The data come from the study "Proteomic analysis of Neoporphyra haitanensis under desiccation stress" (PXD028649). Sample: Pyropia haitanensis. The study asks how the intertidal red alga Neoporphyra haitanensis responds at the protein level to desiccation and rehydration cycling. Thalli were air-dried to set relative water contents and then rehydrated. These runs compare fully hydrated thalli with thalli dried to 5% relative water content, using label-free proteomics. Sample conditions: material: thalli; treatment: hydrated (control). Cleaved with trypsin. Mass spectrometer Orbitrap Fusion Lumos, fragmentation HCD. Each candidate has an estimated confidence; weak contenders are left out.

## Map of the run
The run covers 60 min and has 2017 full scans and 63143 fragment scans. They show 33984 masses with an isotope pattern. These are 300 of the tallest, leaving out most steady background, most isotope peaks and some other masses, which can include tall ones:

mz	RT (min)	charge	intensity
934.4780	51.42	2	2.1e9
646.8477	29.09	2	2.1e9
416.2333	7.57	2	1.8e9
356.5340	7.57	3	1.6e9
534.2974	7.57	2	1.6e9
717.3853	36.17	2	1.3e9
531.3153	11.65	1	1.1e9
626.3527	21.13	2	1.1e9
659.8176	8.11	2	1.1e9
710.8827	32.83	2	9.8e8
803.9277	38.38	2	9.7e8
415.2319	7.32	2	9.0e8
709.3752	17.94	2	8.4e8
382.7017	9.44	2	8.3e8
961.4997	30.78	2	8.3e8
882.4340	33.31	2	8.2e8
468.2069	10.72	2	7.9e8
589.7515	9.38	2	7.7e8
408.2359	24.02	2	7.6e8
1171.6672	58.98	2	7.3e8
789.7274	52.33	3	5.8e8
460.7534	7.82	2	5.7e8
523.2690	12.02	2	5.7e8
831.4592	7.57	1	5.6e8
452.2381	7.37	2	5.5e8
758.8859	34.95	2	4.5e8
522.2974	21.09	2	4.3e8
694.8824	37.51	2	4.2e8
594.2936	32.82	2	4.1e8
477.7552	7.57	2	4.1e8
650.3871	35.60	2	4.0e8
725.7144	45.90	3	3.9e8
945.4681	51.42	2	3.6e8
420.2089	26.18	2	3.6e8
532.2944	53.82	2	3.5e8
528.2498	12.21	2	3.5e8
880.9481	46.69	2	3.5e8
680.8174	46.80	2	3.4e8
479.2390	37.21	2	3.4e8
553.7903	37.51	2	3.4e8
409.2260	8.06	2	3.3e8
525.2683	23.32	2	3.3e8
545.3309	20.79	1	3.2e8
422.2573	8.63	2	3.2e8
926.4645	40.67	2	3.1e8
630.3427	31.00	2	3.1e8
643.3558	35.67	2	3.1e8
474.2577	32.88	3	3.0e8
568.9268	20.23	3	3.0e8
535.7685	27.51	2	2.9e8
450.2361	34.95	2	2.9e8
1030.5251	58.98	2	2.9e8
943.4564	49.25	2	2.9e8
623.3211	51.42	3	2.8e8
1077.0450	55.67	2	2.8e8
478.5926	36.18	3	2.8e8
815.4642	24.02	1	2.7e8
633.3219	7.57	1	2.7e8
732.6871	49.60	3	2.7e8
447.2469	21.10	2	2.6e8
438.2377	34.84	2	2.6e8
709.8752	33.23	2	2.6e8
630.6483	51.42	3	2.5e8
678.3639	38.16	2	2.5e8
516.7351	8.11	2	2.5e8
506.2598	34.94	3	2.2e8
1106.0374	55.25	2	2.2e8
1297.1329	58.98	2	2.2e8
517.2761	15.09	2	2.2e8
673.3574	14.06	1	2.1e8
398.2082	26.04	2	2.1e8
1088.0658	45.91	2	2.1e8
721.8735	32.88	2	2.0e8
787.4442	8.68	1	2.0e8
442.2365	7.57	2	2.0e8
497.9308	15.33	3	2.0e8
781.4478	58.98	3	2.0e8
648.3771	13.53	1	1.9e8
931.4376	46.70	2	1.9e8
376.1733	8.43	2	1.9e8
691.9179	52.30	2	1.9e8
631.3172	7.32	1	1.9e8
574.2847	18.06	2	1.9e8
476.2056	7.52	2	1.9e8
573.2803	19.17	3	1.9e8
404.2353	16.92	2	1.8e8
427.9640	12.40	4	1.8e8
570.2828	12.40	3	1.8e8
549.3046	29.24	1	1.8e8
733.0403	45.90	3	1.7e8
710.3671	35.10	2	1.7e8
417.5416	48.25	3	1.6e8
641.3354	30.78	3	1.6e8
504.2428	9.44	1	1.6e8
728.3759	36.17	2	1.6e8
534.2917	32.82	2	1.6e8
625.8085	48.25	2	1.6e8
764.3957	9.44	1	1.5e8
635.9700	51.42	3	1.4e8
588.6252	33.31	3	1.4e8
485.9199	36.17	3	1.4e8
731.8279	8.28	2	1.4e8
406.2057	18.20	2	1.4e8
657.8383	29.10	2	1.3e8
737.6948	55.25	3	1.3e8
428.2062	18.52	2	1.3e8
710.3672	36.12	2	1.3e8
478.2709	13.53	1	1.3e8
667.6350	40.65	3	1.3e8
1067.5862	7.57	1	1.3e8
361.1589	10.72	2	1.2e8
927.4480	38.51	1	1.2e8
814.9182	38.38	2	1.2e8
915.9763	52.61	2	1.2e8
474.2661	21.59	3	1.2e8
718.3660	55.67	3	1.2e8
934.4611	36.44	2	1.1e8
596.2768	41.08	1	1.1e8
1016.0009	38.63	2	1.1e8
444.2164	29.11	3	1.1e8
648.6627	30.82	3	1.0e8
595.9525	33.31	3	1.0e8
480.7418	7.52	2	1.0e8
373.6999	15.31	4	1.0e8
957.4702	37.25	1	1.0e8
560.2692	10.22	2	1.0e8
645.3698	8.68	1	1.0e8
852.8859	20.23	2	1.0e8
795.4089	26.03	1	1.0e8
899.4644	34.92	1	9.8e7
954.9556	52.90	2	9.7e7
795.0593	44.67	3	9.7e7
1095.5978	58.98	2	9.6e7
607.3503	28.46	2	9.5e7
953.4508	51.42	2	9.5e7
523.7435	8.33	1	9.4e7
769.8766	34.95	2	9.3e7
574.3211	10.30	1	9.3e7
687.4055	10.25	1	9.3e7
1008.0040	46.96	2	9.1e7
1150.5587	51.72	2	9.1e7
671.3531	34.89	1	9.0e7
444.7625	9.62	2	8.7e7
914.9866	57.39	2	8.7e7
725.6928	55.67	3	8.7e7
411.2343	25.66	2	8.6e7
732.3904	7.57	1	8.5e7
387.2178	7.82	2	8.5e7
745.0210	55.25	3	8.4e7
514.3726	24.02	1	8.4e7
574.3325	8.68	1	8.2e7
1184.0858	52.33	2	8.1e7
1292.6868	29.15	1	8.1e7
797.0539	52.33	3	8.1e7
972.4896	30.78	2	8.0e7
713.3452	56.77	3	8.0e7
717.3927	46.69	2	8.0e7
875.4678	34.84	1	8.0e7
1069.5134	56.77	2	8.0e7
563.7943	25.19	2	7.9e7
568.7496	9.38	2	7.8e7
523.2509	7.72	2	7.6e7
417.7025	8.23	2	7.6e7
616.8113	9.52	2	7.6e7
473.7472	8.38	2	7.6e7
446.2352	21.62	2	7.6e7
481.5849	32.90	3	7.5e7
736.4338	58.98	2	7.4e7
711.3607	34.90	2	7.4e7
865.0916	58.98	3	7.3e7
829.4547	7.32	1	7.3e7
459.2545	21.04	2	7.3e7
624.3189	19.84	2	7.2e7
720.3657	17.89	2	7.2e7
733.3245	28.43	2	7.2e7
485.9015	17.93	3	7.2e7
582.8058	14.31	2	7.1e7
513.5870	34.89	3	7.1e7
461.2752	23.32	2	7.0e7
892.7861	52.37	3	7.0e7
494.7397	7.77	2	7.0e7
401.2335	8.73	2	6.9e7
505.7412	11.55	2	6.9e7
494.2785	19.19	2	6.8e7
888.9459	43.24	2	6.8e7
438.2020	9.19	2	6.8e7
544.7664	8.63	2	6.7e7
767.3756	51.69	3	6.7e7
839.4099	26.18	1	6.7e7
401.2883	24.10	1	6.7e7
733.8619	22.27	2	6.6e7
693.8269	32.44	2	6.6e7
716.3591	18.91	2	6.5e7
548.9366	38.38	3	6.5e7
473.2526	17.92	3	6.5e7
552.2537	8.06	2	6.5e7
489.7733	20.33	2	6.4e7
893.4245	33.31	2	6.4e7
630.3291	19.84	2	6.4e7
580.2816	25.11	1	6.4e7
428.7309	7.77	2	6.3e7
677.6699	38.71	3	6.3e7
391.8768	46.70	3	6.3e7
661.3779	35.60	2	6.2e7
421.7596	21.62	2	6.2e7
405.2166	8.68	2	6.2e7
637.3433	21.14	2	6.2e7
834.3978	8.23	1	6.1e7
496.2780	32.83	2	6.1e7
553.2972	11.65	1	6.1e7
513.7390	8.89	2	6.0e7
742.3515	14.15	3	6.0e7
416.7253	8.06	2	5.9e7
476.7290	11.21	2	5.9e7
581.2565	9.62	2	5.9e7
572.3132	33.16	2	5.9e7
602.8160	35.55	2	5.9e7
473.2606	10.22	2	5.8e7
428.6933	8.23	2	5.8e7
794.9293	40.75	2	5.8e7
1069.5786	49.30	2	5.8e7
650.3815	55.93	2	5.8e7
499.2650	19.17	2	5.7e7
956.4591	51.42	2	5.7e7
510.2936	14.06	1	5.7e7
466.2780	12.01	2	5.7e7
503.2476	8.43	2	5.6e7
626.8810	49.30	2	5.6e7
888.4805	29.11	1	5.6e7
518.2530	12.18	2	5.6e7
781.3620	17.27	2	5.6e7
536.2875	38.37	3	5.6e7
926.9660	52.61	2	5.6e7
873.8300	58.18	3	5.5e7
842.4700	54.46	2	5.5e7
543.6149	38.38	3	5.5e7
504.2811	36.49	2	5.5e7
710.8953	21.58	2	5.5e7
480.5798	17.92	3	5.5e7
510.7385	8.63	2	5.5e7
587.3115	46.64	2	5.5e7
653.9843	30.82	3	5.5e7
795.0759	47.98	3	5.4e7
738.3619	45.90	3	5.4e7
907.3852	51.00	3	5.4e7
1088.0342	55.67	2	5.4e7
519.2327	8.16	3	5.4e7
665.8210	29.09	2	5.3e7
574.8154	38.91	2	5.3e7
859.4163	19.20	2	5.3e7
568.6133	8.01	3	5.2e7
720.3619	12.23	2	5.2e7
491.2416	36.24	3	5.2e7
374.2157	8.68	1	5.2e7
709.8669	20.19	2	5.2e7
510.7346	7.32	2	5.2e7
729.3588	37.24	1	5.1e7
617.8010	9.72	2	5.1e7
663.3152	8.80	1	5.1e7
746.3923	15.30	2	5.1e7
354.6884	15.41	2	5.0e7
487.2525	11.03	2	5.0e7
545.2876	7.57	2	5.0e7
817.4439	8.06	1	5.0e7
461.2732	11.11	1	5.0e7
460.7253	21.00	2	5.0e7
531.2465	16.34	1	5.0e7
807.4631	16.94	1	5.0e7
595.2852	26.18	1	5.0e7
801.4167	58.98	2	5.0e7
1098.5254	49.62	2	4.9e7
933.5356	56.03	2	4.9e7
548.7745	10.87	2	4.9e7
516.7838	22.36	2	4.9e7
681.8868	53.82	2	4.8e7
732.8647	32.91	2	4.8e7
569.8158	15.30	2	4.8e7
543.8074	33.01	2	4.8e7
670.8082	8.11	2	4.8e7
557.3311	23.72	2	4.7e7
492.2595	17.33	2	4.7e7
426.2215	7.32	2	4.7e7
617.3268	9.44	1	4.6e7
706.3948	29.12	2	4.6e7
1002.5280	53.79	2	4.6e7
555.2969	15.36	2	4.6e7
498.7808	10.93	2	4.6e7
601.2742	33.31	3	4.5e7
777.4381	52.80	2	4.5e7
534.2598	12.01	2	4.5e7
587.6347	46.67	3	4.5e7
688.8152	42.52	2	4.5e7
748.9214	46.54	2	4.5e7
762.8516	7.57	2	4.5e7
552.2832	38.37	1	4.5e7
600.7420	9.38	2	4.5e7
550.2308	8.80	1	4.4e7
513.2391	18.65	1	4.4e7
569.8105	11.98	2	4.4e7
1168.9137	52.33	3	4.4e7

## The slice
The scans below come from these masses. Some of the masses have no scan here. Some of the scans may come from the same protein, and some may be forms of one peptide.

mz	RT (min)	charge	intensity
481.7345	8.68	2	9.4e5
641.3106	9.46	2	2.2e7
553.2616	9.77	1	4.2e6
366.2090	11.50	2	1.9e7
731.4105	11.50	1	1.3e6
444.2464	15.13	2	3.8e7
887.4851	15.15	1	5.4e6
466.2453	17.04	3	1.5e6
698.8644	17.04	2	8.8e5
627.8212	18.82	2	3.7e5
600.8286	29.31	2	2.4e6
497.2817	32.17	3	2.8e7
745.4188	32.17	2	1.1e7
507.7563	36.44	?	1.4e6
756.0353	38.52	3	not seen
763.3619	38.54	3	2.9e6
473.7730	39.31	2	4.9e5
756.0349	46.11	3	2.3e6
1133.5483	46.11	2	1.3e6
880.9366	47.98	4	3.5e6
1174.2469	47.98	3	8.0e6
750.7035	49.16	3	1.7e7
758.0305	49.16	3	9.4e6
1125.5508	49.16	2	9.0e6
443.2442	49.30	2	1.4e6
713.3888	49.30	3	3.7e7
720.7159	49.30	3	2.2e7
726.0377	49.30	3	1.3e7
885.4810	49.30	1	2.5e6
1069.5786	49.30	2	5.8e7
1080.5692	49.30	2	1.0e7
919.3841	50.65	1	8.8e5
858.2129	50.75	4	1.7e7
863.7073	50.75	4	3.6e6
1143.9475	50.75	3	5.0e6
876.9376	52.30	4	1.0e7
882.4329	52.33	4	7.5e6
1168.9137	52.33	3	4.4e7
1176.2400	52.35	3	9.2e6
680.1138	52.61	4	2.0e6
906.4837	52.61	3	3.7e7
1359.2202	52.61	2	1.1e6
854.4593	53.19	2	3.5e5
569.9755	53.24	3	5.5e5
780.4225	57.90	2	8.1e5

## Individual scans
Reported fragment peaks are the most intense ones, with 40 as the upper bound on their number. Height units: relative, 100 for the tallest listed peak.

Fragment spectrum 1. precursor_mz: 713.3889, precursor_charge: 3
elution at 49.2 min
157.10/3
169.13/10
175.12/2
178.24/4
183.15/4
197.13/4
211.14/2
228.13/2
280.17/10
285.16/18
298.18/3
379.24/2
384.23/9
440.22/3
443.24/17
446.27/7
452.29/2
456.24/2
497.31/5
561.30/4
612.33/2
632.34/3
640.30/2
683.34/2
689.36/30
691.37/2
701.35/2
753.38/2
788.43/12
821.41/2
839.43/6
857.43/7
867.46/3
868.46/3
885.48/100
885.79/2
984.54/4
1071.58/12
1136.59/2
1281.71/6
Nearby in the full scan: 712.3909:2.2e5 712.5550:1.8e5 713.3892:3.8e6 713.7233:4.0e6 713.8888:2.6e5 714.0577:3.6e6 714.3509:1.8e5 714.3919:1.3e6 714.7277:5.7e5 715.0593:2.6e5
Matches:
- GVQVLDTGSPISVPVGADTLGR: 99%
Fragment matches: b2 157.10 | int(VP-CO) 169.13 | y1 175.12 | int(PI-CO) 183.15 | int(VP) 197.13 | int(PI) 211.14 | int(VQ) 228.13 | int(SPI-H2O) 280.17 | b3 285.16 | int(SPI) 298.18 | b4 384.23 | int(PVGAD) 440.22 | y9(2+) 443.24 | y4 446.27 | b5 497.31 | y5 561.30 | b6 612.33 | y6 632.34 | y7 689.36 | b8-NH3 753.38 | y8 788.43 | b9-H2O 839.43 | b9 857.43 | y9-H2O 867.46 | y9-NH3 868.46 | y9 885.48 | y10 984.54 | y11 1071.58 | b12-H2O 1136.59 | y13 1281.71

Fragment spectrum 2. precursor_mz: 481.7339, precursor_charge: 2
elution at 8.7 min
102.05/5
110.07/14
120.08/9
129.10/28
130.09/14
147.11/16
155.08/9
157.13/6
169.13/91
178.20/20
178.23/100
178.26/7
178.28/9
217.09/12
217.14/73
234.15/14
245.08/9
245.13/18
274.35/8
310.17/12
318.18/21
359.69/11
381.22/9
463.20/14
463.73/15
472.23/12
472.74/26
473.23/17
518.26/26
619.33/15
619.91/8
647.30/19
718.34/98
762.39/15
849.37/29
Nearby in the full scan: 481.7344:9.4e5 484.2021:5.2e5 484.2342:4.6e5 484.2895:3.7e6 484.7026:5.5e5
Matches:
- EDVHTFSK: 75%
Fragment matches: a1 102.05 | imm. H 110.07 | imm. F 120.08 | y1-H2O 129.10 | y1-NH3 130.09 | y1 147.11 | y2 234.15 | b2 245.08 | y5(2+) 310.17 | y6(2+) 359.69 | y3 381.22 | b4-H2O 463.20 | precursor-H2O(2+) 472.74 | precursor-NH3(2+) 473.23 | y5 619.33

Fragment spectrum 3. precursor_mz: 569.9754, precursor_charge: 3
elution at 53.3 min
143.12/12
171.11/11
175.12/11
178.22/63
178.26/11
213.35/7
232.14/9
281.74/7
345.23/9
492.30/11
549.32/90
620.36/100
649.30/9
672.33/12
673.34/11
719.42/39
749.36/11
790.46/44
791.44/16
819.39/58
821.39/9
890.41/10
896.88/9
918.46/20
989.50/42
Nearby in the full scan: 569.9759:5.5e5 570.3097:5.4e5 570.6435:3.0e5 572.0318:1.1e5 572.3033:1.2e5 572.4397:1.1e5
Matches:
- GLKEEDFVAVAGFLGR: 99%
Fragment matches: a2 143.12 | b2 171.11 | y1 175.12 | y2 232.14 | y3 345.23 | y4 492.30 | y5 549.32 | y6 620.36 | b6 672.33 | b13-H2O(2+) 673.34 | y7 719.42 | y8 790.46 | b7 819.39 | b8 918.46 | b9 989.50

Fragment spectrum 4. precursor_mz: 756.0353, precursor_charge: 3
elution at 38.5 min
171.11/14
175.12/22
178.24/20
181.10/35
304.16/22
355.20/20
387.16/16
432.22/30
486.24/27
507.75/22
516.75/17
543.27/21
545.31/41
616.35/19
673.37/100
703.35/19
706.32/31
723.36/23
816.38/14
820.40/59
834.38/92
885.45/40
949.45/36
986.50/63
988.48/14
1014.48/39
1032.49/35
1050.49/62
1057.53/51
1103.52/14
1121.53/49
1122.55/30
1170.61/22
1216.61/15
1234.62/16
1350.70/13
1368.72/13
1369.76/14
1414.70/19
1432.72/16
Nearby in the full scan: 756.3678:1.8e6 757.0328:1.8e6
Matches:
- MPSAVGYQPTLATEM(+15.99)GALQER: 98%
Fragment matches: int(AV) 171.11 | y1 175.12 | y2 304.16 | int(PSAV) 355.20 | y3 432.22 | b5 486.24 | y9-H2O(2+) 516.75 | b6 543.27 | y4 545.31 | y5 616.35 | y6 673.37 | b7 706.32 | b8-H2O 816.38 | y7 820.40 | b8 834.38 | y8-CH4SO 885.45 | y8 949.45 | y9-CH4SO 986.50 | b10-H2O 1014.48 | b10 1032.49 | y9 1050.49 | y10-CH4SO 1057.53 | y10-H2O 1103.52 | y10 1121.53 | b12 1216.61 | y11 1234.62 | y13-CH4SO 1368.72 | y13-H2O 1414.70 | y13 1432.72

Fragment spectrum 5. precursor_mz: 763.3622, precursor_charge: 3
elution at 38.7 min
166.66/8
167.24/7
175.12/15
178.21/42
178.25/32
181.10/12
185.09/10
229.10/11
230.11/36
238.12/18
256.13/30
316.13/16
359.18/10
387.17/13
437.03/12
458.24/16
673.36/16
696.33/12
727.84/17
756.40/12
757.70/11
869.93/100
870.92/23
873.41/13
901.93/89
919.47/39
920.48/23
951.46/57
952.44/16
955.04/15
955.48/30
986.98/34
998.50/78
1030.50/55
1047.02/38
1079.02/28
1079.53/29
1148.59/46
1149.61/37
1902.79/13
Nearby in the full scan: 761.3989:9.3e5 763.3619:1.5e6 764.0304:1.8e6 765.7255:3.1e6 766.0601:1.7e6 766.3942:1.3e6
Matches:
- MPSAVGYQPTLATEM(+15.99)GALQER plus a sodium ion in place of a proton (+21.982 Da), site not determined: 40%
Fragment matches: y1 175.12 | b2 229.10 | int(PSA-H2O) 238.12 | int(PSA) 256.13 | b3 316.13 | b4 387.17 | y6 673.36 | y13(2+) 727.84 | y7-CH4SO 756.40 | precursor-NH3(3+) 757.70 | y16-CH4SO(2+) 869.93 | y15(2+) 873.41 | y16(2+) 901.93 | y17-CH4SO(2+) 919.47 | y17(2+) 951.46 | y18(2+) 986.98 | y19-CH4SO(2+) 998.50 | y19(2+) 1030.50 | y20-CH4SO(2+) 1047.02 | y20(2+) 1079.02

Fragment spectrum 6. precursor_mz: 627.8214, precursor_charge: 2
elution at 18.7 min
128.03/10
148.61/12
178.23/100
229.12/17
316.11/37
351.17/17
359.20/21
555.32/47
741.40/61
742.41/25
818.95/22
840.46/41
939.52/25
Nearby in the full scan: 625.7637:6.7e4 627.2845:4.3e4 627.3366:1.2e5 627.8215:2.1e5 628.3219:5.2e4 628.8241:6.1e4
Matches:
- EGEVVDAPVPSR: 90%
Fragment matches: int(EV) 229.12 | b3 316.11 | y3 359.20 | y5 555.32 | y7 741.40 | y8 840.46 | y9 939.52

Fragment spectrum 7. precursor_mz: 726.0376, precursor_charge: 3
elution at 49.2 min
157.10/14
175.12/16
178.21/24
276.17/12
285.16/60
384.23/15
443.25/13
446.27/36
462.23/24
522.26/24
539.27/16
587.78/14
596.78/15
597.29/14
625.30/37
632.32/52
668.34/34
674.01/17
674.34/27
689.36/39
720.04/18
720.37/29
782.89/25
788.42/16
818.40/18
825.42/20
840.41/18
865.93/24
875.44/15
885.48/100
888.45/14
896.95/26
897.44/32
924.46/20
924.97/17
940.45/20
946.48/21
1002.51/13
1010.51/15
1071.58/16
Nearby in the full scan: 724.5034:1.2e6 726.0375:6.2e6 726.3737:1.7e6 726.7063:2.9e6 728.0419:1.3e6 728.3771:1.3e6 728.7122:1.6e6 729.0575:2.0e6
Matches:
- GVQVLDTGSPISVPVGADTLGR with a calcium ion in place of two protons (+37.947 Da); the site is not settled: 40%
Fragment matches: b2 157.10 | y1 175.12 | b3 285.16 | b4 384.23 | y9(2+) 443.25 | y4 446.27 | y7 689.36 | precursor-H2O(3+) 720.04 | precursor-NH3(3+) 720.37 | y8 788.42 | y17(2+) 840.41 | y9 885.48 | y18(2+) 896.95 | y18(2+) iso1 897.44 | y19(2+) 946.48 | y20(2+) 1010.51 | y11 1071.58

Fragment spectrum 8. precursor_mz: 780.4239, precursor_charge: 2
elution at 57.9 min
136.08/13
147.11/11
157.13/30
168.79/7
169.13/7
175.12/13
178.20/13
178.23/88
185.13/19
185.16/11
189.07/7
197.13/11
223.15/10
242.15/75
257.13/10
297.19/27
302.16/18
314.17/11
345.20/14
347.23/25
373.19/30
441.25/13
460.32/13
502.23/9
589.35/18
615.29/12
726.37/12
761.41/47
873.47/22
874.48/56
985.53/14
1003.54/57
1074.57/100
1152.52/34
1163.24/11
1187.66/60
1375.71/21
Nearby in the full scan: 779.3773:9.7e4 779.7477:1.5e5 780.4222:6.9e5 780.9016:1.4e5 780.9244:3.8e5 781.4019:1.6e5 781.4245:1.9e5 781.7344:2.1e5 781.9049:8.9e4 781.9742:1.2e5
Matches:
- ALGMLAELGDEISIK: 99%
Fragment matches: y1 147.11 | a2 157.13 | b2 185.13 | int(GM) 189.07 | b3 242.15 | int(LAE) 314.17 | a4 345.20 | y3 347.23 | b4 373.19 | y4 460.32 | y7 761.41 | y8 874.48 | y9-H2O 985.53 | y9 1003.54 | y10 1074.57 | y11 1187.66 | y13 1375.71

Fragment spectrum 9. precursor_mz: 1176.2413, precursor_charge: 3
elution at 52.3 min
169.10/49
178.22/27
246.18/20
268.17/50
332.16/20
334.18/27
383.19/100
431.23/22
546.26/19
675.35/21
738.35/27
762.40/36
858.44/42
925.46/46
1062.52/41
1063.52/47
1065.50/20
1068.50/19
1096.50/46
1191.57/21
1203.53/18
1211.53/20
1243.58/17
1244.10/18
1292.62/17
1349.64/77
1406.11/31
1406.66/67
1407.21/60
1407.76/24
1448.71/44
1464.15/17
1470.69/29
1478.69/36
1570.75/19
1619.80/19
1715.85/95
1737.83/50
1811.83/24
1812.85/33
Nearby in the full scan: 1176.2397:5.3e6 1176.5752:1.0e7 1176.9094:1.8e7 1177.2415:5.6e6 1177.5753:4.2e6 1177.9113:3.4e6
Matches:
- GIYPAVDPLDSTSTMLQPGIVGTEHYSTAQEVK with a sodium ion in place of a proton (+21.982 Da) (unlocalised): 40%
Fragment matches: int(PA) 169.10 | y2 246.18 | int(PAV) 268.17 | int(YPA) 332.16 | b3 334.18 | b4 431.23 | b7 738.35 | y7 762.40 | y16(2+) 858.44 | y8 925.46 | y9 1062.52 | b10 1063.52 | y10 1191.57 | y11 1292.62 | y12 1349.64 | y13 1448.71 | y16 1715.85 | b17 1811.83

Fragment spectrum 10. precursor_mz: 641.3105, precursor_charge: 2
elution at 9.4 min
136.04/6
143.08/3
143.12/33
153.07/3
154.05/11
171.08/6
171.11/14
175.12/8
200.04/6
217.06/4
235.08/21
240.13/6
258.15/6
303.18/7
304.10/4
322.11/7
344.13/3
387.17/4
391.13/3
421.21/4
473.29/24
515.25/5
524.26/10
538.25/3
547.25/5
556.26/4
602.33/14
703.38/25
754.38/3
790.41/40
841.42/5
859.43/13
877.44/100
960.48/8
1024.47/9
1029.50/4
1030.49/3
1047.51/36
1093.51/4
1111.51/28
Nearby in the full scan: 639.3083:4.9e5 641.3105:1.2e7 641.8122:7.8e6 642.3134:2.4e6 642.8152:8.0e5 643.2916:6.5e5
Matches:
- AVSM(+15.99)SSTEGLQR: 99%
Fragment matches: a2 143.12 | b2 171.11 | y1 175.12 | int(SM(+15.99)-H2O) 217.06 | int(SM(+15.99)) 235.08 | b3-H2O 240.13 | b3 258.15 | y2 303.18 | int(SM(+15.99)S-H2O) 304.10 | int(SM(+15.99)S) 322.11 | b4-H2O 387.17 | y4 473.29 | y10-CH4SO(2+) 524.26 | y10-H2O(2+) 547.25 | y10(2+) 556.26 | y5 602.33 | y6 703.38 | y7 790.41 | y8-H2O 859.43 | y8 877.44 | y9-CH4SO 960.48 | y9 1024.47 | y10-CH4SO 1047.51 | y10-H2O 1093.51 | y10 1111.51

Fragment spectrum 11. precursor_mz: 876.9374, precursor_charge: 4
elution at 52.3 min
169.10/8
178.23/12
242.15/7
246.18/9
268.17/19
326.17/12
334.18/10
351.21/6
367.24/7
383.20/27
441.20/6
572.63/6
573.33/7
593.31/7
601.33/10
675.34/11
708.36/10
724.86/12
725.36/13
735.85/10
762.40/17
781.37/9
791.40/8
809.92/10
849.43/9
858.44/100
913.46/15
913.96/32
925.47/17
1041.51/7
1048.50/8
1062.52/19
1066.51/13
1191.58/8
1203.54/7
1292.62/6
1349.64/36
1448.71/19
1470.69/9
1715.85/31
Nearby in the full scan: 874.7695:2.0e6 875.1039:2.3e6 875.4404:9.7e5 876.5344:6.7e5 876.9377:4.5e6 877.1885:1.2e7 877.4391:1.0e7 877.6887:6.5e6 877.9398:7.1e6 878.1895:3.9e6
Matches:
- GIYPAVDPLDSTSTMLQPGIVGTEHYSTAQEVK: 90%
Fragment matches: int(PA) 169.10 | int(LQ) 242.15 | y2 246.18 | int(PAV) 268.17 | int(DPL) 326.17 | b3 334.18 | int(PGIV) 367.24 | int(PAVD) 383.20 | int(DPLD) 441.20 | y16(3+) 572.63 | b6 601.33 | y12(2+) 675.34 | y13(2+) 724.86 | y13(2+) iso1 725.36 | y7 762.40 | y15(2+) 809.92 | y16-H2O(2+) 849.43 | y16(2+) 858.44 | y17-H2O(2+) 913.46 | y17-NH3(2+) 913.96 | y8 925.47 | b10 1041.51 | y9 1062.52 | y10 1191.58 | y11 1292.62 | y12 1349.64 | y13 1448.71 | y16 1715.85

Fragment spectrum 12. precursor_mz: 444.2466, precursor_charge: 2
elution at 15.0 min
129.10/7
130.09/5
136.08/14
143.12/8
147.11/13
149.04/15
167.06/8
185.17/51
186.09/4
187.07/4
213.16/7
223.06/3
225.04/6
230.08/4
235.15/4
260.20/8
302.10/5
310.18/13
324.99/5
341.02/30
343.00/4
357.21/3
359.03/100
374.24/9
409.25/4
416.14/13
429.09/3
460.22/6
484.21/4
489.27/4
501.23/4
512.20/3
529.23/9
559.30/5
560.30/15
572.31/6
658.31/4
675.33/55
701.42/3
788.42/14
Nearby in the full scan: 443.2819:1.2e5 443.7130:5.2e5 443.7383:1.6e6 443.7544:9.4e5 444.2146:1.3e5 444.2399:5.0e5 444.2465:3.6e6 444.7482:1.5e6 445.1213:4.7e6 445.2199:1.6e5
Matches:
- VIDADNLK: 99%
Fragment matches: y1-H2O 129.10 | y1-NH3 130.09 | y1 147.11 | a2 185.17 | int(DA) 187.07 | b2 213.16 | int(DN) 230.08 | y2 260.20 | int(DAD) 302.10 | b3-H2O 310.18 | y3-NH3 357.21 | y3 374.24 | int(DADN) 416.14 | y4 489.27 | y5 560.30 | y6-NH3 658.31 | y6 675.33 | y7 788.42

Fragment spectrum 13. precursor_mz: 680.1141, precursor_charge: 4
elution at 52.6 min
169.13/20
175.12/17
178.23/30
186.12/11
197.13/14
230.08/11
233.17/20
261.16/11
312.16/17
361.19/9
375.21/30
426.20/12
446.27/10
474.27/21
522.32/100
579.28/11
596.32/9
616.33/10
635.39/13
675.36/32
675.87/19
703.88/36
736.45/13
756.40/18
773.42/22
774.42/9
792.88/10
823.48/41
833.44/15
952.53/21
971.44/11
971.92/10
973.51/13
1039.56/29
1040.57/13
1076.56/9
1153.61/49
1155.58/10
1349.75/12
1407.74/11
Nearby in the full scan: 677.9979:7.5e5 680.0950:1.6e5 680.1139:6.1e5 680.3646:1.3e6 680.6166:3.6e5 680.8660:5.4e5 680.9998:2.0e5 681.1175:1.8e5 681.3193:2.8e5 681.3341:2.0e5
Matches:
- IFNVLGEPVDNLGPVNSESTLPIHR: 99%
Fragment matches: int(PV-CO) 169.13 | y1 175.12 | int(PV) 197.13 | int(DN) 230.08 | a2 233.17 | b2 261.16 | int(FNV) 361.19 | b3 375.21 | int(PVDN) 426.20 | b4 474.27 | y4 522.32 | y5 635.39 | y12(2+) 675.36 | y13(2+) 703.88 | y6 736.45 | b7-NH3 756.40 | b7 773.42 | y7 823.48 | y8 952.53 | y9 1039.56 | y10 1153.61

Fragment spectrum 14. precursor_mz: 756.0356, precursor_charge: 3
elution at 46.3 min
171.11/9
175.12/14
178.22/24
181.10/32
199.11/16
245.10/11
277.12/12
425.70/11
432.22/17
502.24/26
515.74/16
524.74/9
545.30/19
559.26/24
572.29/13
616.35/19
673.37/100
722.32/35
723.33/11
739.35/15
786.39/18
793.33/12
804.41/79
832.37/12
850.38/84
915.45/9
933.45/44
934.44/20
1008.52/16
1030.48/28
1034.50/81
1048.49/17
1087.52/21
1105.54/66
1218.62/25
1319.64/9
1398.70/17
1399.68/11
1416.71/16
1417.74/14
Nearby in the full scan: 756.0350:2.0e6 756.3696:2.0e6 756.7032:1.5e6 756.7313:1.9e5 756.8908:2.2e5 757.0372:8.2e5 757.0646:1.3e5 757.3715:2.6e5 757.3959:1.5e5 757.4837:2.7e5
Same precursor as scan 4, but 8 min later. A modification may sit on another residue here, which would move the fragments between the two sites. Shared peaks include scan 4's y1, y3, y4, y5 and y6.
Matches:
- M(+15.99)PSAVGYQPTLATEMGALQER: 98%
Fragment matches: int(AV) 171.11 | y1 175.12 | b2-CH4SO 181.10 | int(PT) 199.11 | b2 245.10 | y3 432.22 | b5 502.24 | y4 545.30 | b6 559.26 | y5 616.35 | y6 673.37 | b7 722.32 | y7-H2O 786.39 | y7 804.41 | b8-H2O 832.37 | b8 850.38 | y8-H2O 915.45 | y8 933.45 | b10-H2O 1030.48 | y9 1034.50 | b10 1048.49 | y10-H2O 1087.52 | y10 1105.54 | y11 1218.62 | y13-H2O 1398.70 | y13-NH3 1399.68 | y13 1416.71

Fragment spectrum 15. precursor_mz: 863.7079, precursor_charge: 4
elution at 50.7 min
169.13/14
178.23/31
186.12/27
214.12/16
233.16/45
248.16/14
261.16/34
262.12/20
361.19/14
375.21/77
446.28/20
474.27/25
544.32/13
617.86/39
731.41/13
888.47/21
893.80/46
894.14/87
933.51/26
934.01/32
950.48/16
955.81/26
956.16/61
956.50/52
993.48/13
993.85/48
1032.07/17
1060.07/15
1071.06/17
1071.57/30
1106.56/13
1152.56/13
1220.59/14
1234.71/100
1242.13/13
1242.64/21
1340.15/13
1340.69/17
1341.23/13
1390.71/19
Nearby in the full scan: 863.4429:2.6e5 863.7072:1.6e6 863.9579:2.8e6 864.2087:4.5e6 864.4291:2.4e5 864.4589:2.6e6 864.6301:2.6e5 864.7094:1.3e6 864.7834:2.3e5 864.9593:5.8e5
Matches:
- IFNVLGEPVDNLGPVNSESTLPIHRPAPAFTK with a sodium ion in place of a proton (+21.982 Da) (unlocalised): 40%
Fragment matches: int(NV-CO) 186.12 | int(NV) 214.12 | a2 233.16 | y2 248.16 | b2 261.16 | int(FN) 262.12 | int(FNV) 361.19 | b3 375.21 | a4 446.28 | b4 474.27 | y11(2+) 617.86 | y7 731.41 | y25(3+) 893.80 | y25(3+) iso1 894.14 | y17(2+) 933.51 | y17(2+) iso1 934.01 | y27(3+) 955.81 | y20(2+) 1060.07 | b10 1106.56 | b11 1220.59 | y11 1234.71 | y23(2+) 1242.13 | y23(2+) iso1 1242.64 | b13 1390.71

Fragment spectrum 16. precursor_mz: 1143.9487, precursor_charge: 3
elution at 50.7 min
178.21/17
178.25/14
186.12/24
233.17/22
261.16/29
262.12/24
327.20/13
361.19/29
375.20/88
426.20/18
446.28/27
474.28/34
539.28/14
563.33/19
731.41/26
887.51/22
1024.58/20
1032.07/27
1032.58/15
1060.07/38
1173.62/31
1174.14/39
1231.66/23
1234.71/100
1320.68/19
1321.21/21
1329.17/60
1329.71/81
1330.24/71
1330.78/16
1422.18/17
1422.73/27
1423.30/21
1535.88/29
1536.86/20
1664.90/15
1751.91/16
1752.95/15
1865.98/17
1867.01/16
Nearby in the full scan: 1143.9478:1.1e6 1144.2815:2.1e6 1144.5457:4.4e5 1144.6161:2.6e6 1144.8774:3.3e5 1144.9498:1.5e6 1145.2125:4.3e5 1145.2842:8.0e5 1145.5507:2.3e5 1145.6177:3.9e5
Against scan 13, this peptide measures about 712.40 Da heavier. Recurring here: that scan's b2, b3 and b4. Moved by the same mass: that scan's y1 to 887.51 (y8 here), y4 to 1234.71 (y11 here), y7 to 1535.88 (y14 here), y8 to 1664.90 (y15 here), y10 to 1865.98 (y17 here).
Matches:
- IFNVLGEPVDNLGPVNSESTLPIHRPAPAFTK: 90%
Fragment matches: a2 233.17 | b2 261.16 | int(FN) 262.12 | int(NVL) 327.20 | int(FNV) 361.19 | b3 375.20 | int(PVDN) 426.20 | a4 446.28 | b4 474.28 | y5 563.33 | y7 731.41 | y8 887.51 | y9 1024.58 | y20(2+) 1060.07 | y22(2+) 1173.62 | y11 1234.71 | y25-NH3(2+) 1320.68 | y12-NH3 1330.78 | y14 1535.88 | y15 1664.90 | y17 1865.98

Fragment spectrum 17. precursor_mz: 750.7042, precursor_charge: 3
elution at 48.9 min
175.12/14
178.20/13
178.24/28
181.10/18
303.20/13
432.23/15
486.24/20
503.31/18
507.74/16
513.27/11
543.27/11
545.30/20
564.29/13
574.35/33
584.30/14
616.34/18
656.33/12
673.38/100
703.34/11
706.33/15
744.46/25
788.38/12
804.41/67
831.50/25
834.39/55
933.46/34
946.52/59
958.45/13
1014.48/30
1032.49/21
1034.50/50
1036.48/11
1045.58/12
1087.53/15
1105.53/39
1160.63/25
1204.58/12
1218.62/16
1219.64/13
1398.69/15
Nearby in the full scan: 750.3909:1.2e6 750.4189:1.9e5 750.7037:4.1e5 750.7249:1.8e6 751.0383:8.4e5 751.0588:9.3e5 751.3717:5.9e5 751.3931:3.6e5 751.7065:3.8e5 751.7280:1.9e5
Relative to scan 4, the neutral mass is about 15.99 Da lighter. Recurring here: that scan's b6, b7, b8, b10, y1, y3, y4 and y5. Shifted by that mass: scan 4's y7 to 804.41, y8 to 933.46, y9 to 1034.50, y10 to 1105.53, y11 to 1218.62.
Matches:
- MPSAVGYQPTLATEMGALQER: 98%
Fragment matches: y1 175.12 | y3 432.23 | b5 486.24 | b6 543.27 | y4 545.30 | y5 616.34 | y6-NH3 656.33 | b7 706.33 | y7 804.41 | b8 834.39 | y8 933.46 | b10-H2O 1014.48 | b10 1032.49 | y9 1034.50 | y10-H2O 1087.53 | y10 1105.53 | y11 1218.62 | y13-H2O 1398.69

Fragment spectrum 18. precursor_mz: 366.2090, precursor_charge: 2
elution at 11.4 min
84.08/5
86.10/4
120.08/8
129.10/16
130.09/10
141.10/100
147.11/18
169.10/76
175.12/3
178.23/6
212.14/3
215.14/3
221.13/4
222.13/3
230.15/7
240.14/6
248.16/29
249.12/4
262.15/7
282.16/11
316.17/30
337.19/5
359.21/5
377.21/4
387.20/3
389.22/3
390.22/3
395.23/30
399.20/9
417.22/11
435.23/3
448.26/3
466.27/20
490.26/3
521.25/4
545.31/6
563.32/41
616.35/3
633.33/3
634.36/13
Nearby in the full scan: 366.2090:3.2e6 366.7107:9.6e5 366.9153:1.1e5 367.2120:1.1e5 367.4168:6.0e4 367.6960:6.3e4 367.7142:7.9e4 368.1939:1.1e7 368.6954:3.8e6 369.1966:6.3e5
Matches:
- PAPAFTK: 99%
Fragment matches: imm. K-NH3 84.08 | imm. F 120.08 | y1-H2O 129.10 | y1-NH3 130.09 | a2 141.10 | y1 147.11 | b2 169.10 | int(FT-CO) 221.13 | y2-H2O 230.15 | int(APA) 240.14 | y2 248.16 | int(FT) 249.12 | y5(2+) 282.16 | int(PAF) 316.17 | b4 337.19 | int(APAF) 387.20 | y3 395.23 | int(PAFT) 417.22 | y4-H2O 448.26 | y4 466.27 | y5-H2O 545.31 | y5 563.32 | y6-H2O 616.35 | y6 634.36

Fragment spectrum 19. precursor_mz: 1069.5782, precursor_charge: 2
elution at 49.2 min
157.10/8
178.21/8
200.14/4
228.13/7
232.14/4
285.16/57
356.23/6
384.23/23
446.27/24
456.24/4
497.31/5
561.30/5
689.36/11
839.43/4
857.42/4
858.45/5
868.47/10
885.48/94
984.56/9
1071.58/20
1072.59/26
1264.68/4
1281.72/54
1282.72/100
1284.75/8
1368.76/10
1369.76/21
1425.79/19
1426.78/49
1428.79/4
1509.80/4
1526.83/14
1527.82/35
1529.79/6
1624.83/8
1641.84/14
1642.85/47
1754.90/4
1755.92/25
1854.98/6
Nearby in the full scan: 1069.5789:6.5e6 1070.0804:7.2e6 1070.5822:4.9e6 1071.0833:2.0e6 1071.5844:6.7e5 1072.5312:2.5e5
The same neutral mass as scan 1, in a different charge state and at about the same time. Shared peaks include that scan's b9, y4, y5, y7, y9, y10, y11 and y13.
Matches:
- GVQVLDTGSPISVPVGADTLGR: 99%
Fragment matches: b2 157.10 | int(VQ-CO) 200.14 | int(VQ) 228.13 | y2 232.14 | b3 285.16 | a4 356.23 | b4 384.23 | y4 446.27 | b5 497.31 | y5 561.30 | y7 689.36 | b9-H2O 839.43 | b9 857.42 | y9-NH3 868.47 | y9 885.48 | y10 984.56 | y11 1071.58 | y11 iso1 1072.59 | y13-NH3 1264.68 | y13 1281.72 | y14 1368.76 | y15 1425.79 | y16-NH3 1509.80 | y16 1526.83 | y17-NH3 1624.83 | y17 1641.84 | y18 1754.90

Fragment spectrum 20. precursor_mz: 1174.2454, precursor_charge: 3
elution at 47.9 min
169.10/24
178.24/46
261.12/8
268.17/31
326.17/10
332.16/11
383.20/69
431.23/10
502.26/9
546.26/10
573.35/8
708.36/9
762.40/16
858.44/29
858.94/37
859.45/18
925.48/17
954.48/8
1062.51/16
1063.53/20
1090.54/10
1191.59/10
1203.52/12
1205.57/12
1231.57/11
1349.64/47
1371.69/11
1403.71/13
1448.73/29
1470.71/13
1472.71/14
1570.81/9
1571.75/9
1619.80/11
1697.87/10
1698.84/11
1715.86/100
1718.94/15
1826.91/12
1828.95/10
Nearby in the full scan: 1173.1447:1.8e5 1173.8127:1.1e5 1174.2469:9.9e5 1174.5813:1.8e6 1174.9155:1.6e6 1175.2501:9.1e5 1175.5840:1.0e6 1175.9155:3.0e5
Compared with scan 11, this peptide measures about 15.99 Da heavier. Shared peaks include scan 11's y7, y8, y9, y12, y13, y16 and y16(2+).
Matches:
- GIYPAVDPLDSTSTM(+15.99)LQPGIVGTEHYSTAQEVK: 90%
Fragment matches: int(PAV) 268.17 | int(DPL) 326.17 | int(PAVD) 383.20 | b4 431.23 | b5 502.26 | y7 762.40 | y16(2+) 858.44 | y16(2+) iso1 858.94 | y8 925.48 | y9 1062.51 | y12 1349.64 | y13 1448.73 | y16-H2O 1697.87 | y16-NH3 1698.84 | y16 1715.86 | y17-NH3 1826.91

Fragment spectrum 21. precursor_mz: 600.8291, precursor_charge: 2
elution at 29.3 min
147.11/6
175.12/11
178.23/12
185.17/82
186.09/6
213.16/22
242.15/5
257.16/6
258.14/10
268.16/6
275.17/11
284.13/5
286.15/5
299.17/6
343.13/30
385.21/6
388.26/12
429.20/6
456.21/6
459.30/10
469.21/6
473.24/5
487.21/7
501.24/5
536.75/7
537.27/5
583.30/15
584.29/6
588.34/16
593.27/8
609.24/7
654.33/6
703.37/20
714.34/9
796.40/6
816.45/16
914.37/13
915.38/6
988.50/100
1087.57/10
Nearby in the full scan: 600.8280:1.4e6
Matches:
- LVGDIDEAIQK: 99%
Fragment matches: y1 147.11 | a2 185.17 | b2 213.16 | int(IQ) 242.15 | y2-H2O 257.16 | y2-NH3 258.14 | y2 275.17 | b4 385.21 | y3 388.26 | int(IDEA) 429.20 | y4 459.30 | y5 588.34 | y6 703.37 | y7 816.45 | y9 988.50 | y10 1087.57

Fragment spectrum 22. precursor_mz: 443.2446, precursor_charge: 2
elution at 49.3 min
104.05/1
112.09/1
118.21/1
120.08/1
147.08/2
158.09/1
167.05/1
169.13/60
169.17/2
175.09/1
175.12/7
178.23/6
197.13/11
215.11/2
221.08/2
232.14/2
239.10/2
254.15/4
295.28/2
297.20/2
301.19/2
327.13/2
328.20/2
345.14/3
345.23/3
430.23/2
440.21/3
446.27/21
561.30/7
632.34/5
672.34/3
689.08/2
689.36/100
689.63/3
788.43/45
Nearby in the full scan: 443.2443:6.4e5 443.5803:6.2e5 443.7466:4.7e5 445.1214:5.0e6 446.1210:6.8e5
Against scan 19, the neutral mass is about 1252.67 Da lighter. The two peak together, so the shorter may have broken off the longer in the ion source. Recurring here: scan 19's y2, y4, y5 and y7.
Matches:
- PVGADTLGR: 99%
Fragment matches: imm. R-NH3 112.09 | y1-NH3 158.09 | a2 169.13 | y1 175.12 | b2 197.13 | y2-NH3 215.11 | y2 232.14 | b3 254.15 | int(GADT) 345.14 | y3 345.23 | b5 440.21 | y4 446.27 | y5 561.30 | y6 632.34 | y7-NH3 672.34 | y7 689.36 | y8 788.43

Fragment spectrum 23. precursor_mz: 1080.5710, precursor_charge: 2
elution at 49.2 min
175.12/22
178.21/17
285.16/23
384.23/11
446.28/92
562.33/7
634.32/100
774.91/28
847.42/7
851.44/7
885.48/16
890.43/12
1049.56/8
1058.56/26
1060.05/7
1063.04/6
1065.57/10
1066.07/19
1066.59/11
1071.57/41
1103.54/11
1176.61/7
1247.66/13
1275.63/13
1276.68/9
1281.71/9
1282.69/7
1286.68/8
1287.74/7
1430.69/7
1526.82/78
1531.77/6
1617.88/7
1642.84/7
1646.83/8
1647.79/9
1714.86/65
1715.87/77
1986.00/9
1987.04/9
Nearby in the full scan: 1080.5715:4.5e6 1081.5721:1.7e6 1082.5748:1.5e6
Matches:
- GVQVLDTGSPISVPVGADTLGR with a sodium ion in place of a proton (+21.982 Da) (unlocalised): 40%
Fragment matches: y1 175.12 | b3 285.16 | b4 384.23 | y4 446.28 | b6 634.32 | y9 885.48 | y11 1071.57 | a13 1247.66 | b13 1275.63 | y13 1281.71 | y16 1526.82 | y17-NH3 1646.83 | b18 1714.86 | b18 iso1 1715.87 | b21 1986.00 | y20-NH3 1987.04

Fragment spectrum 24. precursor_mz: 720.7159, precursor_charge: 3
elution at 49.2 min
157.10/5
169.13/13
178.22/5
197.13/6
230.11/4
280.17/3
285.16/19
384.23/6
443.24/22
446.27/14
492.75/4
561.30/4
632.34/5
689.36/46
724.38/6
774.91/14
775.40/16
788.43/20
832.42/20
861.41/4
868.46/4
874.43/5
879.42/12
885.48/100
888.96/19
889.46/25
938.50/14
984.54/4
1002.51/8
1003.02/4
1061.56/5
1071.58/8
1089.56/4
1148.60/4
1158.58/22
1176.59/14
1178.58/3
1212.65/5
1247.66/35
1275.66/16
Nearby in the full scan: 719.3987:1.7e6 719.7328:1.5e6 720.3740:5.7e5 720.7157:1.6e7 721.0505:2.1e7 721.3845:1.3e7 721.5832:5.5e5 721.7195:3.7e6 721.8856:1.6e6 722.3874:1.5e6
Matches: unknown

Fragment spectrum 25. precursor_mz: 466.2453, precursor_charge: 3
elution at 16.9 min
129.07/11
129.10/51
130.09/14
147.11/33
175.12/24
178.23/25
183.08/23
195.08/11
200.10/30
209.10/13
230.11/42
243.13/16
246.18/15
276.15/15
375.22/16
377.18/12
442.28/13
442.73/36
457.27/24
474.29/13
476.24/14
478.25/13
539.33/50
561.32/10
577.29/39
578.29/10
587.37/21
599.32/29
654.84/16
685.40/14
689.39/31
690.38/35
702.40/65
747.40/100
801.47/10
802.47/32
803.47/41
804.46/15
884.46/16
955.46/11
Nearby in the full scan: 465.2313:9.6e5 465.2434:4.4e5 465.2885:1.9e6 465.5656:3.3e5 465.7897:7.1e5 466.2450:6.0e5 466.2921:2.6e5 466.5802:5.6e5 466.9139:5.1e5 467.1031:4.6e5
Matches:
- AQLEAHGITVSDR: 99%
Fragment matches: y1 175.12 | b2-NH3 183.08 | b2 200.10 | y4-NH3(2+) 230.11 | int(LE) 243.13 | y3 377.18 | y8(2+) 442.73 | y4 476.24 | y9(2+) 478.25 | y5 577.29 | y11(2+) 599.32 | y12-NH3(2+) 654.84 | y6 690.38 | y7 747.40 | y8 884.46

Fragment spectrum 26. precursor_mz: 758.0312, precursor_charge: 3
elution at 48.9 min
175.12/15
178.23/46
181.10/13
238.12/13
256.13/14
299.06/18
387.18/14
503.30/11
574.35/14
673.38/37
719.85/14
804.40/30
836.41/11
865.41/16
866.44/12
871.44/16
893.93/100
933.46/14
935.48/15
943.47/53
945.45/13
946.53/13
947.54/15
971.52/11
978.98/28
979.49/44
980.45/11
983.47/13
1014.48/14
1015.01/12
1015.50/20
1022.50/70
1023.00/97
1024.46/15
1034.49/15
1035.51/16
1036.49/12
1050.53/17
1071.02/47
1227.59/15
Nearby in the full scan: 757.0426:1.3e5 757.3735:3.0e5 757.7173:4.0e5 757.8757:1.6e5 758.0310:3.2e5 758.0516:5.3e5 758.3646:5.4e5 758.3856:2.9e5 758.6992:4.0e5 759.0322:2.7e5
Matches: no reliable match

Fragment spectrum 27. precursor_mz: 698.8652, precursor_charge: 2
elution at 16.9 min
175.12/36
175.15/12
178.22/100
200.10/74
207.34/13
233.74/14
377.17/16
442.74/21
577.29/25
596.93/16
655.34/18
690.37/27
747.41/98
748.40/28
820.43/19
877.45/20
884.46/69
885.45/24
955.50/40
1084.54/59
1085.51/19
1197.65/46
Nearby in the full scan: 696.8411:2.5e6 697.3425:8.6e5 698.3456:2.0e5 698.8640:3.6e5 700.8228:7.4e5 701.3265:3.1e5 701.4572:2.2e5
The same neutral mass as scan 25, in a different charge state and at about the same time. Shared peaks include that scan's b2, y1, y5, y7, y8 and y8(2+).
Matches:
- AQLEAHGITVSDR: 99%
Fragment matches: y1 175.12 | b2 200.10 | y8(2+) 442.74 | y5 577.29 | y6 690.37 | y7 747.41 | b8 820.43 | y8 884.46 | y9 955.50 | y10 1084.54 | y11 1197.65

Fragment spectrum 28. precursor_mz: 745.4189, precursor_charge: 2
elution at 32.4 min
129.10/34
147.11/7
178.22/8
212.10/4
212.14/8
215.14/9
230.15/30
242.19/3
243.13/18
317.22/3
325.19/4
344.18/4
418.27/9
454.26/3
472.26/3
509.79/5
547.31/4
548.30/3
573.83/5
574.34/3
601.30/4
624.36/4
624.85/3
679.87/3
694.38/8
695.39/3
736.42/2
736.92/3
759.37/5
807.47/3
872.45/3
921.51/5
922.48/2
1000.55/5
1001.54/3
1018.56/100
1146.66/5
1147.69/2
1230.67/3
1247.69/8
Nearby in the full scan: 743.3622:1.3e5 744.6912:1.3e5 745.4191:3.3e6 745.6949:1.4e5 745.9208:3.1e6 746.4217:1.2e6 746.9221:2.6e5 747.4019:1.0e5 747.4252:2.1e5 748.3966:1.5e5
Matches:
- LETKPNIFETGIK: 99%
Fragment matches: y1-H2O 129.10 | y1 147.11 | int(PN) 212.10 | int(TK-H2O) 212.14 | a2 215.14 | int(TK) 230.15 | y2-H2O 242.19 | b2 243.13 | y3 317.22 | int(PNI) 325.19 | b3 344.18 | y4 418.27 | b4-H2O 454.26 | b8(2+) 472.26 | y9(2+) 509.79 | y5 547.31 | y10(2+) 573.83 | int(PNIFE) 601.30 | y11(2+) 624.36 | y12-H2O(2+) 679.87 | y6 694.38 | precursor-H2O(2+) 736.42 | precursor-NH3(2+) 736.92 | y7 807.47 | y8 921.51 | y9-H2O 1000.55 | y9-NH3 1001.54 | y9 1018.56 | y10 1146.66 | y11-NH3 1230.67 | y11 1247.69

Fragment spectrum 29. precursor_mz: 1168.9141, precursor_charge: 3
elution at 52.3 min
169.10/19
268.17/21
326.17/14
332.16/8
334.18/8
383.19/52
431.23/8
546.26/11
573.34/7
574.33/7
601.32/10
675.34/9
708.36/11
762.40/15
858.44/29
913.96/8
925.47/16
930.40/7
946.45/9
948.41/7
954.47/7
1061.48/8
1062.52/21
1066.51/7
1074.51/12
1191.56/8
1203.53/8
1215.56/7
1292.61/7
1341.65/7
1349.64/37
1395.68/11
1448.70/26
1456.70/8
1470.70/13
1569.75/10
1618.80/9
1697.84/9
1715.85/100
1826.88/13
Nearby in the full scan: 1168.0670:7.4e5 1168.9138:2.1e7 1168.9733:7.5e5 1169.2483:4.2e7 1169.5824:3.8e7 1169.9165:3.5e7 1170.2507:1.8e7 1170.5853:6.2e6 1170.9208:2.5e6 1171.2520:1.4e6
The same neutral mass as scan 11, in a different charge state and at about the same time. The peaks in common include scan 11's y8, y9, y10, y11, y12, y13, y16 and y16(2+).
Matches:
- GIYPAVDPLDSTSTMLQPGIVGTEHYSTAQEVK: 90%
Fragment matches: int(PA) 169.10 | int(PAV) 268.17 | int(DPL) 326.17 | int(YPA) 332.16 | b3 334.18 | int(PAVD) 383.19 | b4 431.23 | a6 573.34 | y5 574.33 | b6 601.32 | y7 762.40 | y16(2+) 858.44 | y17-NH3(2+) 913.96 | y8 925.47 | y9 1062.52 | y10 1191.56 | y11 1292.61 | y12 1349.64 | y13 1448.70 | y15 1618.80 | y16-H2O 1697.84 | y16 1715.85 | y17-NH3 1826.88

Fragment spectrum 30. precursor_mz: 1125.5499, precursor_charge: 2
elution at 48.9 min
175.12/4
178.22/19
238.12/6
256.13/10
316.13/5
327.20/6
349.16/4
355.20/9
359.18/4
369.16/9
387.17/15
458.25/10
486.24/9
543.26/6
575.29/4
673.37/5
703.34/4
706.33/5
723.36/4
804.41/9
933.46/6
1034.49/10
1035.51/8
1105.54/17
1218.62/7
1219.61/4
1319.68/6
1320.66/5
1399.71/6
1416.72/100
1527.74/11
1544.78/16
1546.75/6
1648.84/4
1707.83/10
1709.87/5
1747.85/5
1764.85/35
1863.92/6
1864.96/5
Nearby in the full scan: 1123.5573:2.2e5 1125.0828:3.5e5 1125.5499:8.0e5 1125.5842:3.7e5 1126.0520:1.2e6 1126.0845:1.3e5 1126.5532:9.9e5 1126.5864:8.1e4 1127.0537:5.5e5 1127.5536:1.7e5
The same neutral mass as scan 17, in a different charge state and at about the same time. Recurring here: scan 17's b6, b7, y1, y7, y8, y9, y10 and y11.
Matches:
- MPSAVGYQPTLATEMGALQER: 99%
Fragment matches: y1 175.12 | int(PSA-H2O) 238.12 | int(PSA) 256.13 | b3 316.13 | int(PSAV) 355.20 | a4 359.18 | b4-H2O 369.16 | b4 387.17 | a5 458.25 | b5 486.24 | b6 543.26 | y6 673.37 | b7 706.33 | y7 804.41 | y8 933.46 | y9 1034.49 | y10 1105.54 | y11 1218.62 | y12 1319.68 | y13-NH3 1399.71 | y13 1416.72 | y14-NH3 1527.74 | y14 1544.78 | y15 1707.83 | y16-NH3 1747.85 | y16 1764.85 | y17 1863.92

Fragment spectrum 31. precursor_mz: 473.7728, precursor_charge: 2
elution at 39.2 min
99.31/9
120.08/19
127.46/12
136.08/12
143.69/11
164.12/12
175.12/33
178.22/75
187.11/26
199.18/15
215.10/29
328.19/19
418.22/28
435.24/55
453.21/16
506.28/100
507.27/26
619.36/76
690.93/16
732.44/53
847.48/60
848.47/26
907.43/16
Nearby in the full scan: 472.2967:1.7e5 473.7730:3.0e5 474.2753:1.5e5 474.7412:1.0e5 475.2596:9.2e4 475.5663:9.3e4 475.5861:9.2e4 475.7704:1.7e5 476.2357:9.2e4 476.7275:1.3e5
Matches:
- VDLLAPYR: 99%
Fragment matches: imm. Y 136.08 | y1 175.12 | a2 187.11 | b2 215.10 | b3 328.19 | y3-NH3 418.22 | y3 435.24 | y4 506.28 | y5 619.36 | y6 732.44 | y7 847.48

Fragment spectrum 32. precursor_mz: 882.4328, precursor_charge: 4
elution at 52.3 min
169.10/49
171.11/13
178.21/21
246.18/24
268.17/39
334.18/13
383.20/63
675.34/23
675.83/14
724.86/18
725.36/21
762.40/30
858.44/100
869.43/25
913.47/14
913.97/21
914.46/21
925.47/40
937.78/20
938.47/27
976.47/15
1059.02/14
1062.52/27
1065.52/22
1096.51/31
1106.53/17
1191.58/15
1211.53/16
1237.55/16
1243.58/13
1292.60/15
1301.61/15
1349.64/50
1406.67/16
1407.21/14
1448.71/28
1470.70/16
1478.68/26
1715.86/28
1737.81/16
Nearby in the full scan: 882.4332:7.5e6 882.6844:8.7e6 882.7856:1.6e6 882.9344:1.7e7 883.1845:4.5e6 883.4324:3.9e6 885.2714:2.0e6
Matches:
- GIYPAVDPLDSTSTMLQPGIVGTEHYSTAQEVK with a sodium ion in place of a proton (+21.982 Da); the site is not settled: 40%
Fragment matches: int(PA) 169.10 | b2 171.11 | y2 246.18 | int(PAV) 268.17 | b3 334.18 | int(PAVD) 383.20 | y13(2+) 724.86 | y13(2+) iso1 725.36 | y7 762.40 | y16(2+) 858.44 | y17-H2O(2+) 913.47 | y17-H2O(2+) iso1 913.97 | y8 925.47 | y26(3+) 937.78 | y9 1062.52 | y10 1191.58 | y11 1292.60 | b25(2+) 1301.61 | y12 1349.64 | y13 1448.71 | y16 1715.86

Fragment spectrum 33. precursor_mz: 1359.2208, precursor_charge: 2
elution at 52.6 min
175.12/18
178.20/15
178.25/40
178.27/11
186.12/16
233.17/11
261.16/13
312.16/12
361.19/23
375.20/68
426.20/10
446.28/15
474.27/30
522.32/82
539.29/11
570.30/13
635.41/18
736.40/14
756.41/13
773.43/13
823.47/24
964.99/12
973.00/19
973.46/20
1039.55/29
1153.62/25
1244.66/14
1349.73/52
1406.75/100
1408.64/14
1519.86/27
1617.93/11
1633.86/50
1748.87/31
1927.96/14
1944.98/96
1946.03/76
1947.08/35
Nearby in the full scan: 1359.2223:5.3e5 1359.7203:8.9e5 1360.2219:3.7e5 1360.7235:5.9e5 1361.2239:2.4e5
Same neutral mass as scan 13, at another charge and at about the same time. The peaks in common include that scan's b3, b4, b7, y1, y4, y5, y7 and y9.
Matches:
- IFNVLGEPVDNLGPVNSESTLPIHR: 99%
Fragment matches: y1 175.12 | a2 233.17 | b2 261.16 | int(FNV) 361.19 | b3 375.20 | b4 474.27 | y4 522.32 | y5 635.41 | b7-NH3 756.41 | b7 773.43 | y7 823.47 | y18(2+) 973.00 | y9 1039.55 | y12 1349.73 | y13 1406.75 | y15 1633.86 | y16 1748.87 | y18-NH3 1927.96 | y18 1944.98

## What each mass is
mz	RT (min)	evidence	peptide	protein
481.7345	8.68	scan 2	EDVHTFSK (uncertain)	glycine hydroxymethyltransferase (A0A344TB00), if the peptide is right
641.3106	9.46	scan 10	AVSM(+15.99)SSTEGLQR	atpB
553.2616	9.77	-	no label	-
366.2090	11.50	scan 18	PAPAFTK	atpB
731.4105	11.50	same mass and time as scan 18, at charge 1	PAPAFTK	atpB
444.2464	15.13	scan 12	VIDADNLK	atpB
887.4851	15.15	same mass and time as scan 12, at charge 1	VIDADNLK	atpB
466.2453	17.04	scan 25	AQLEAHGITVSDR	Uncharacterized protein (A0ACC3CBZ5)
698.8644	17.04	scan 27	AQLEAHGITVSDR	Uncharacterized protein (A0ACC3CBZ5)
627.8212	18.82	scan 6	EGEVVDAPVPSR	Uncharacterized protein (A0ACC3BHX3)
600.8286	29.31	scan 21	LVGDIDEAIQK	atpB
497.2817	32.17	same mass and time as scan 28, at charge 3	LETKPNIFETGIK	atpB
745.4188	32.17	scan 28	LETKPNIFETGIK	atpB
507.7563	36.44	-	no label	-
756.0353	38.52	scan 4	MPSAVGYQPTLATEM(+15.99)GALQER	atpB
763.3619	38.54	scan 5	MPSAVGYQPTLATEM(+15.99)GALQER + a sodium ion in place of a proton (+21.982 Da) (site open) (only a guess)	atpB, if the peptide is right
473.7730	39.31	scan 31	VDLLAPYR	atpB
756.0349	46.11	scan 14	M(+15.99)PSAVGYQPTLATEMGALQER	atpB
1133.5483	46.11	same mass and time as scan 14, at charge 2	M(+15.99)PSAVGYQPTLATEMGALQER	atpB
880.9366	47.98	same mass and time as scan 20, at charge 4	GIYPAVDPLDSTSTM(+15.99)LQPGIVGTEHYSTAQEVK	atpB
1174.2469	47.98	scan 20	GIYPAVDPLDSTSTM(+15.99)LQPGIVGTEHYSTAQEVK	atpB
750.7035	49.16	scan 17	MPSAVGYQPTLATEMGALQER	atpB
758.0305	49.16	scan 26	no label	-
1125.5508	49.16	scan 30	MPSAVGYQPTLATEMGALQER	atpB
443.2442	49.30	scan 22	PVGADTLGR	a variant or close relative of atpB
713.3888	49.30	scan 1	GVQVLDTGSPISVPVGADTLGR	a variant or close relative of atpB
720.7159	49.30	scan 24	no label	-
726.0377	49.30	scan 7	GVQVLDTGSPISVPVGADTLGR with a calcium ion in place of two protons (+37.947 Da); the site is not settled (only a guess)	a variant or close relative of atpB, if the peptide is right
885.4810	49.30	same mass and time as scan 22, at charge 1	PVGADTLGR	a variant or close relative of atpB
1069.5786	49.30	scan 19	GVQVLDTGSPISVPVGADTLGR	a variant or close relative of atpB
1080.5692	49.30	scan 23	GVQVLDTGSPISVPVGADTLGR plus a sodium ion in place of a proton (+21.982 Da), site not determined (only a guess)	a variant or close relative of atpB, if the peptide is right
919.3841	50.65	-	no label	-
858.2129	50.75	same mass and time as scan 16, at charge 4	IFNVLGEPVDNLGPVNSESTLPIHRPAPAFTK	a variant or close relative of atpB
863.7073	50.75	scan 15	IFNVLGEPVDNLGPVNSESTLPIHRPAPAFTK, carrying a sodium ion in place of a proton (+21.982 Da) at an undetermined site (only a guess)	a variant or close relative of atpB, if the peptide is right
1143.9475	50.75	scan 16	IFNVLGEPVDNLGPVNSESTLPIHRPAPAFTK	a variant or close relative of atpB
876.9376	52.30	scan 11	GIYPAVDPLDSTSTMLQPGIVGTEHYSTAQEVK	atpB
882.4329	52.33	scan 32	GIYPAVDPLDSTSTMLQPGIVGTEHYSTAQEVK, carrying a sodium ion in place of a proton (+21.982 Da) at an undetermined site (only a guess)	atpB, if the peptide is right
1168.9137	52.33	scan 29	GIYPAVDPLDSTSTMLQPGIVGTEHYSTAQEVK	atpB
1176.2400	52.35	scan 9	GIYPAVDPLDSTSTMLQPGIVGTEHYSTAQEVK + a sodium ion in place of a proton (+21.982 Da) (site open) (only a guess)	atpB, if the peptide is right
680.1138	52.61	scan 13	IFNVLGEPVDNLGPVNSESTLPIHR	a variant or close relative of atpB
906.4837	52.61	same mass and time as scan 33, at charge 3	IFNVLGEPVDNLGPVNSESTLPIHR	a variant or close relative of atpB
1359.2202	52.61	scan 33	IFNVLGEPVDNLGPVNSESTLPIHR	a variant or close relative of atpB
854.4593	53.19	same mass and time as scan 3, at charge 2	GLKEEDFVAVAGFLGR	glycine hydroxymethyltransferase (A0A344TB00)
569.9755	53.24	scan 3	GLKEEDFVAVAGFLGR	glycine hydroxymethyltransferase (A0A344TB00)
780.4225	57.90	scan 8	ALGMLAELGDEISIK	Uncharacterized protein (A0ACC3CBZ5)

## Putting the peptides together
- Scans 1, 4, 10, 11, 12, 13, 14, 16, 17, 18, 19, 20, 21, 22, 28, 29, 30, 31 and 33: 12 peptides of ATP synthase subunit beta, chloroplastic (atpB, Q1XDM8, Pyropia yezoensis) or of its close relatives. Scans 5, 7, 9, 15, 23 and 32 may belong here too.
- Scans 8, 25 and 27: 2 peptides of Uncharacterized protein (I4F81_009977, A0ACC3CBZ5, Pyropia yezoensis). These scans cover residues 107-134 of its 137 residues.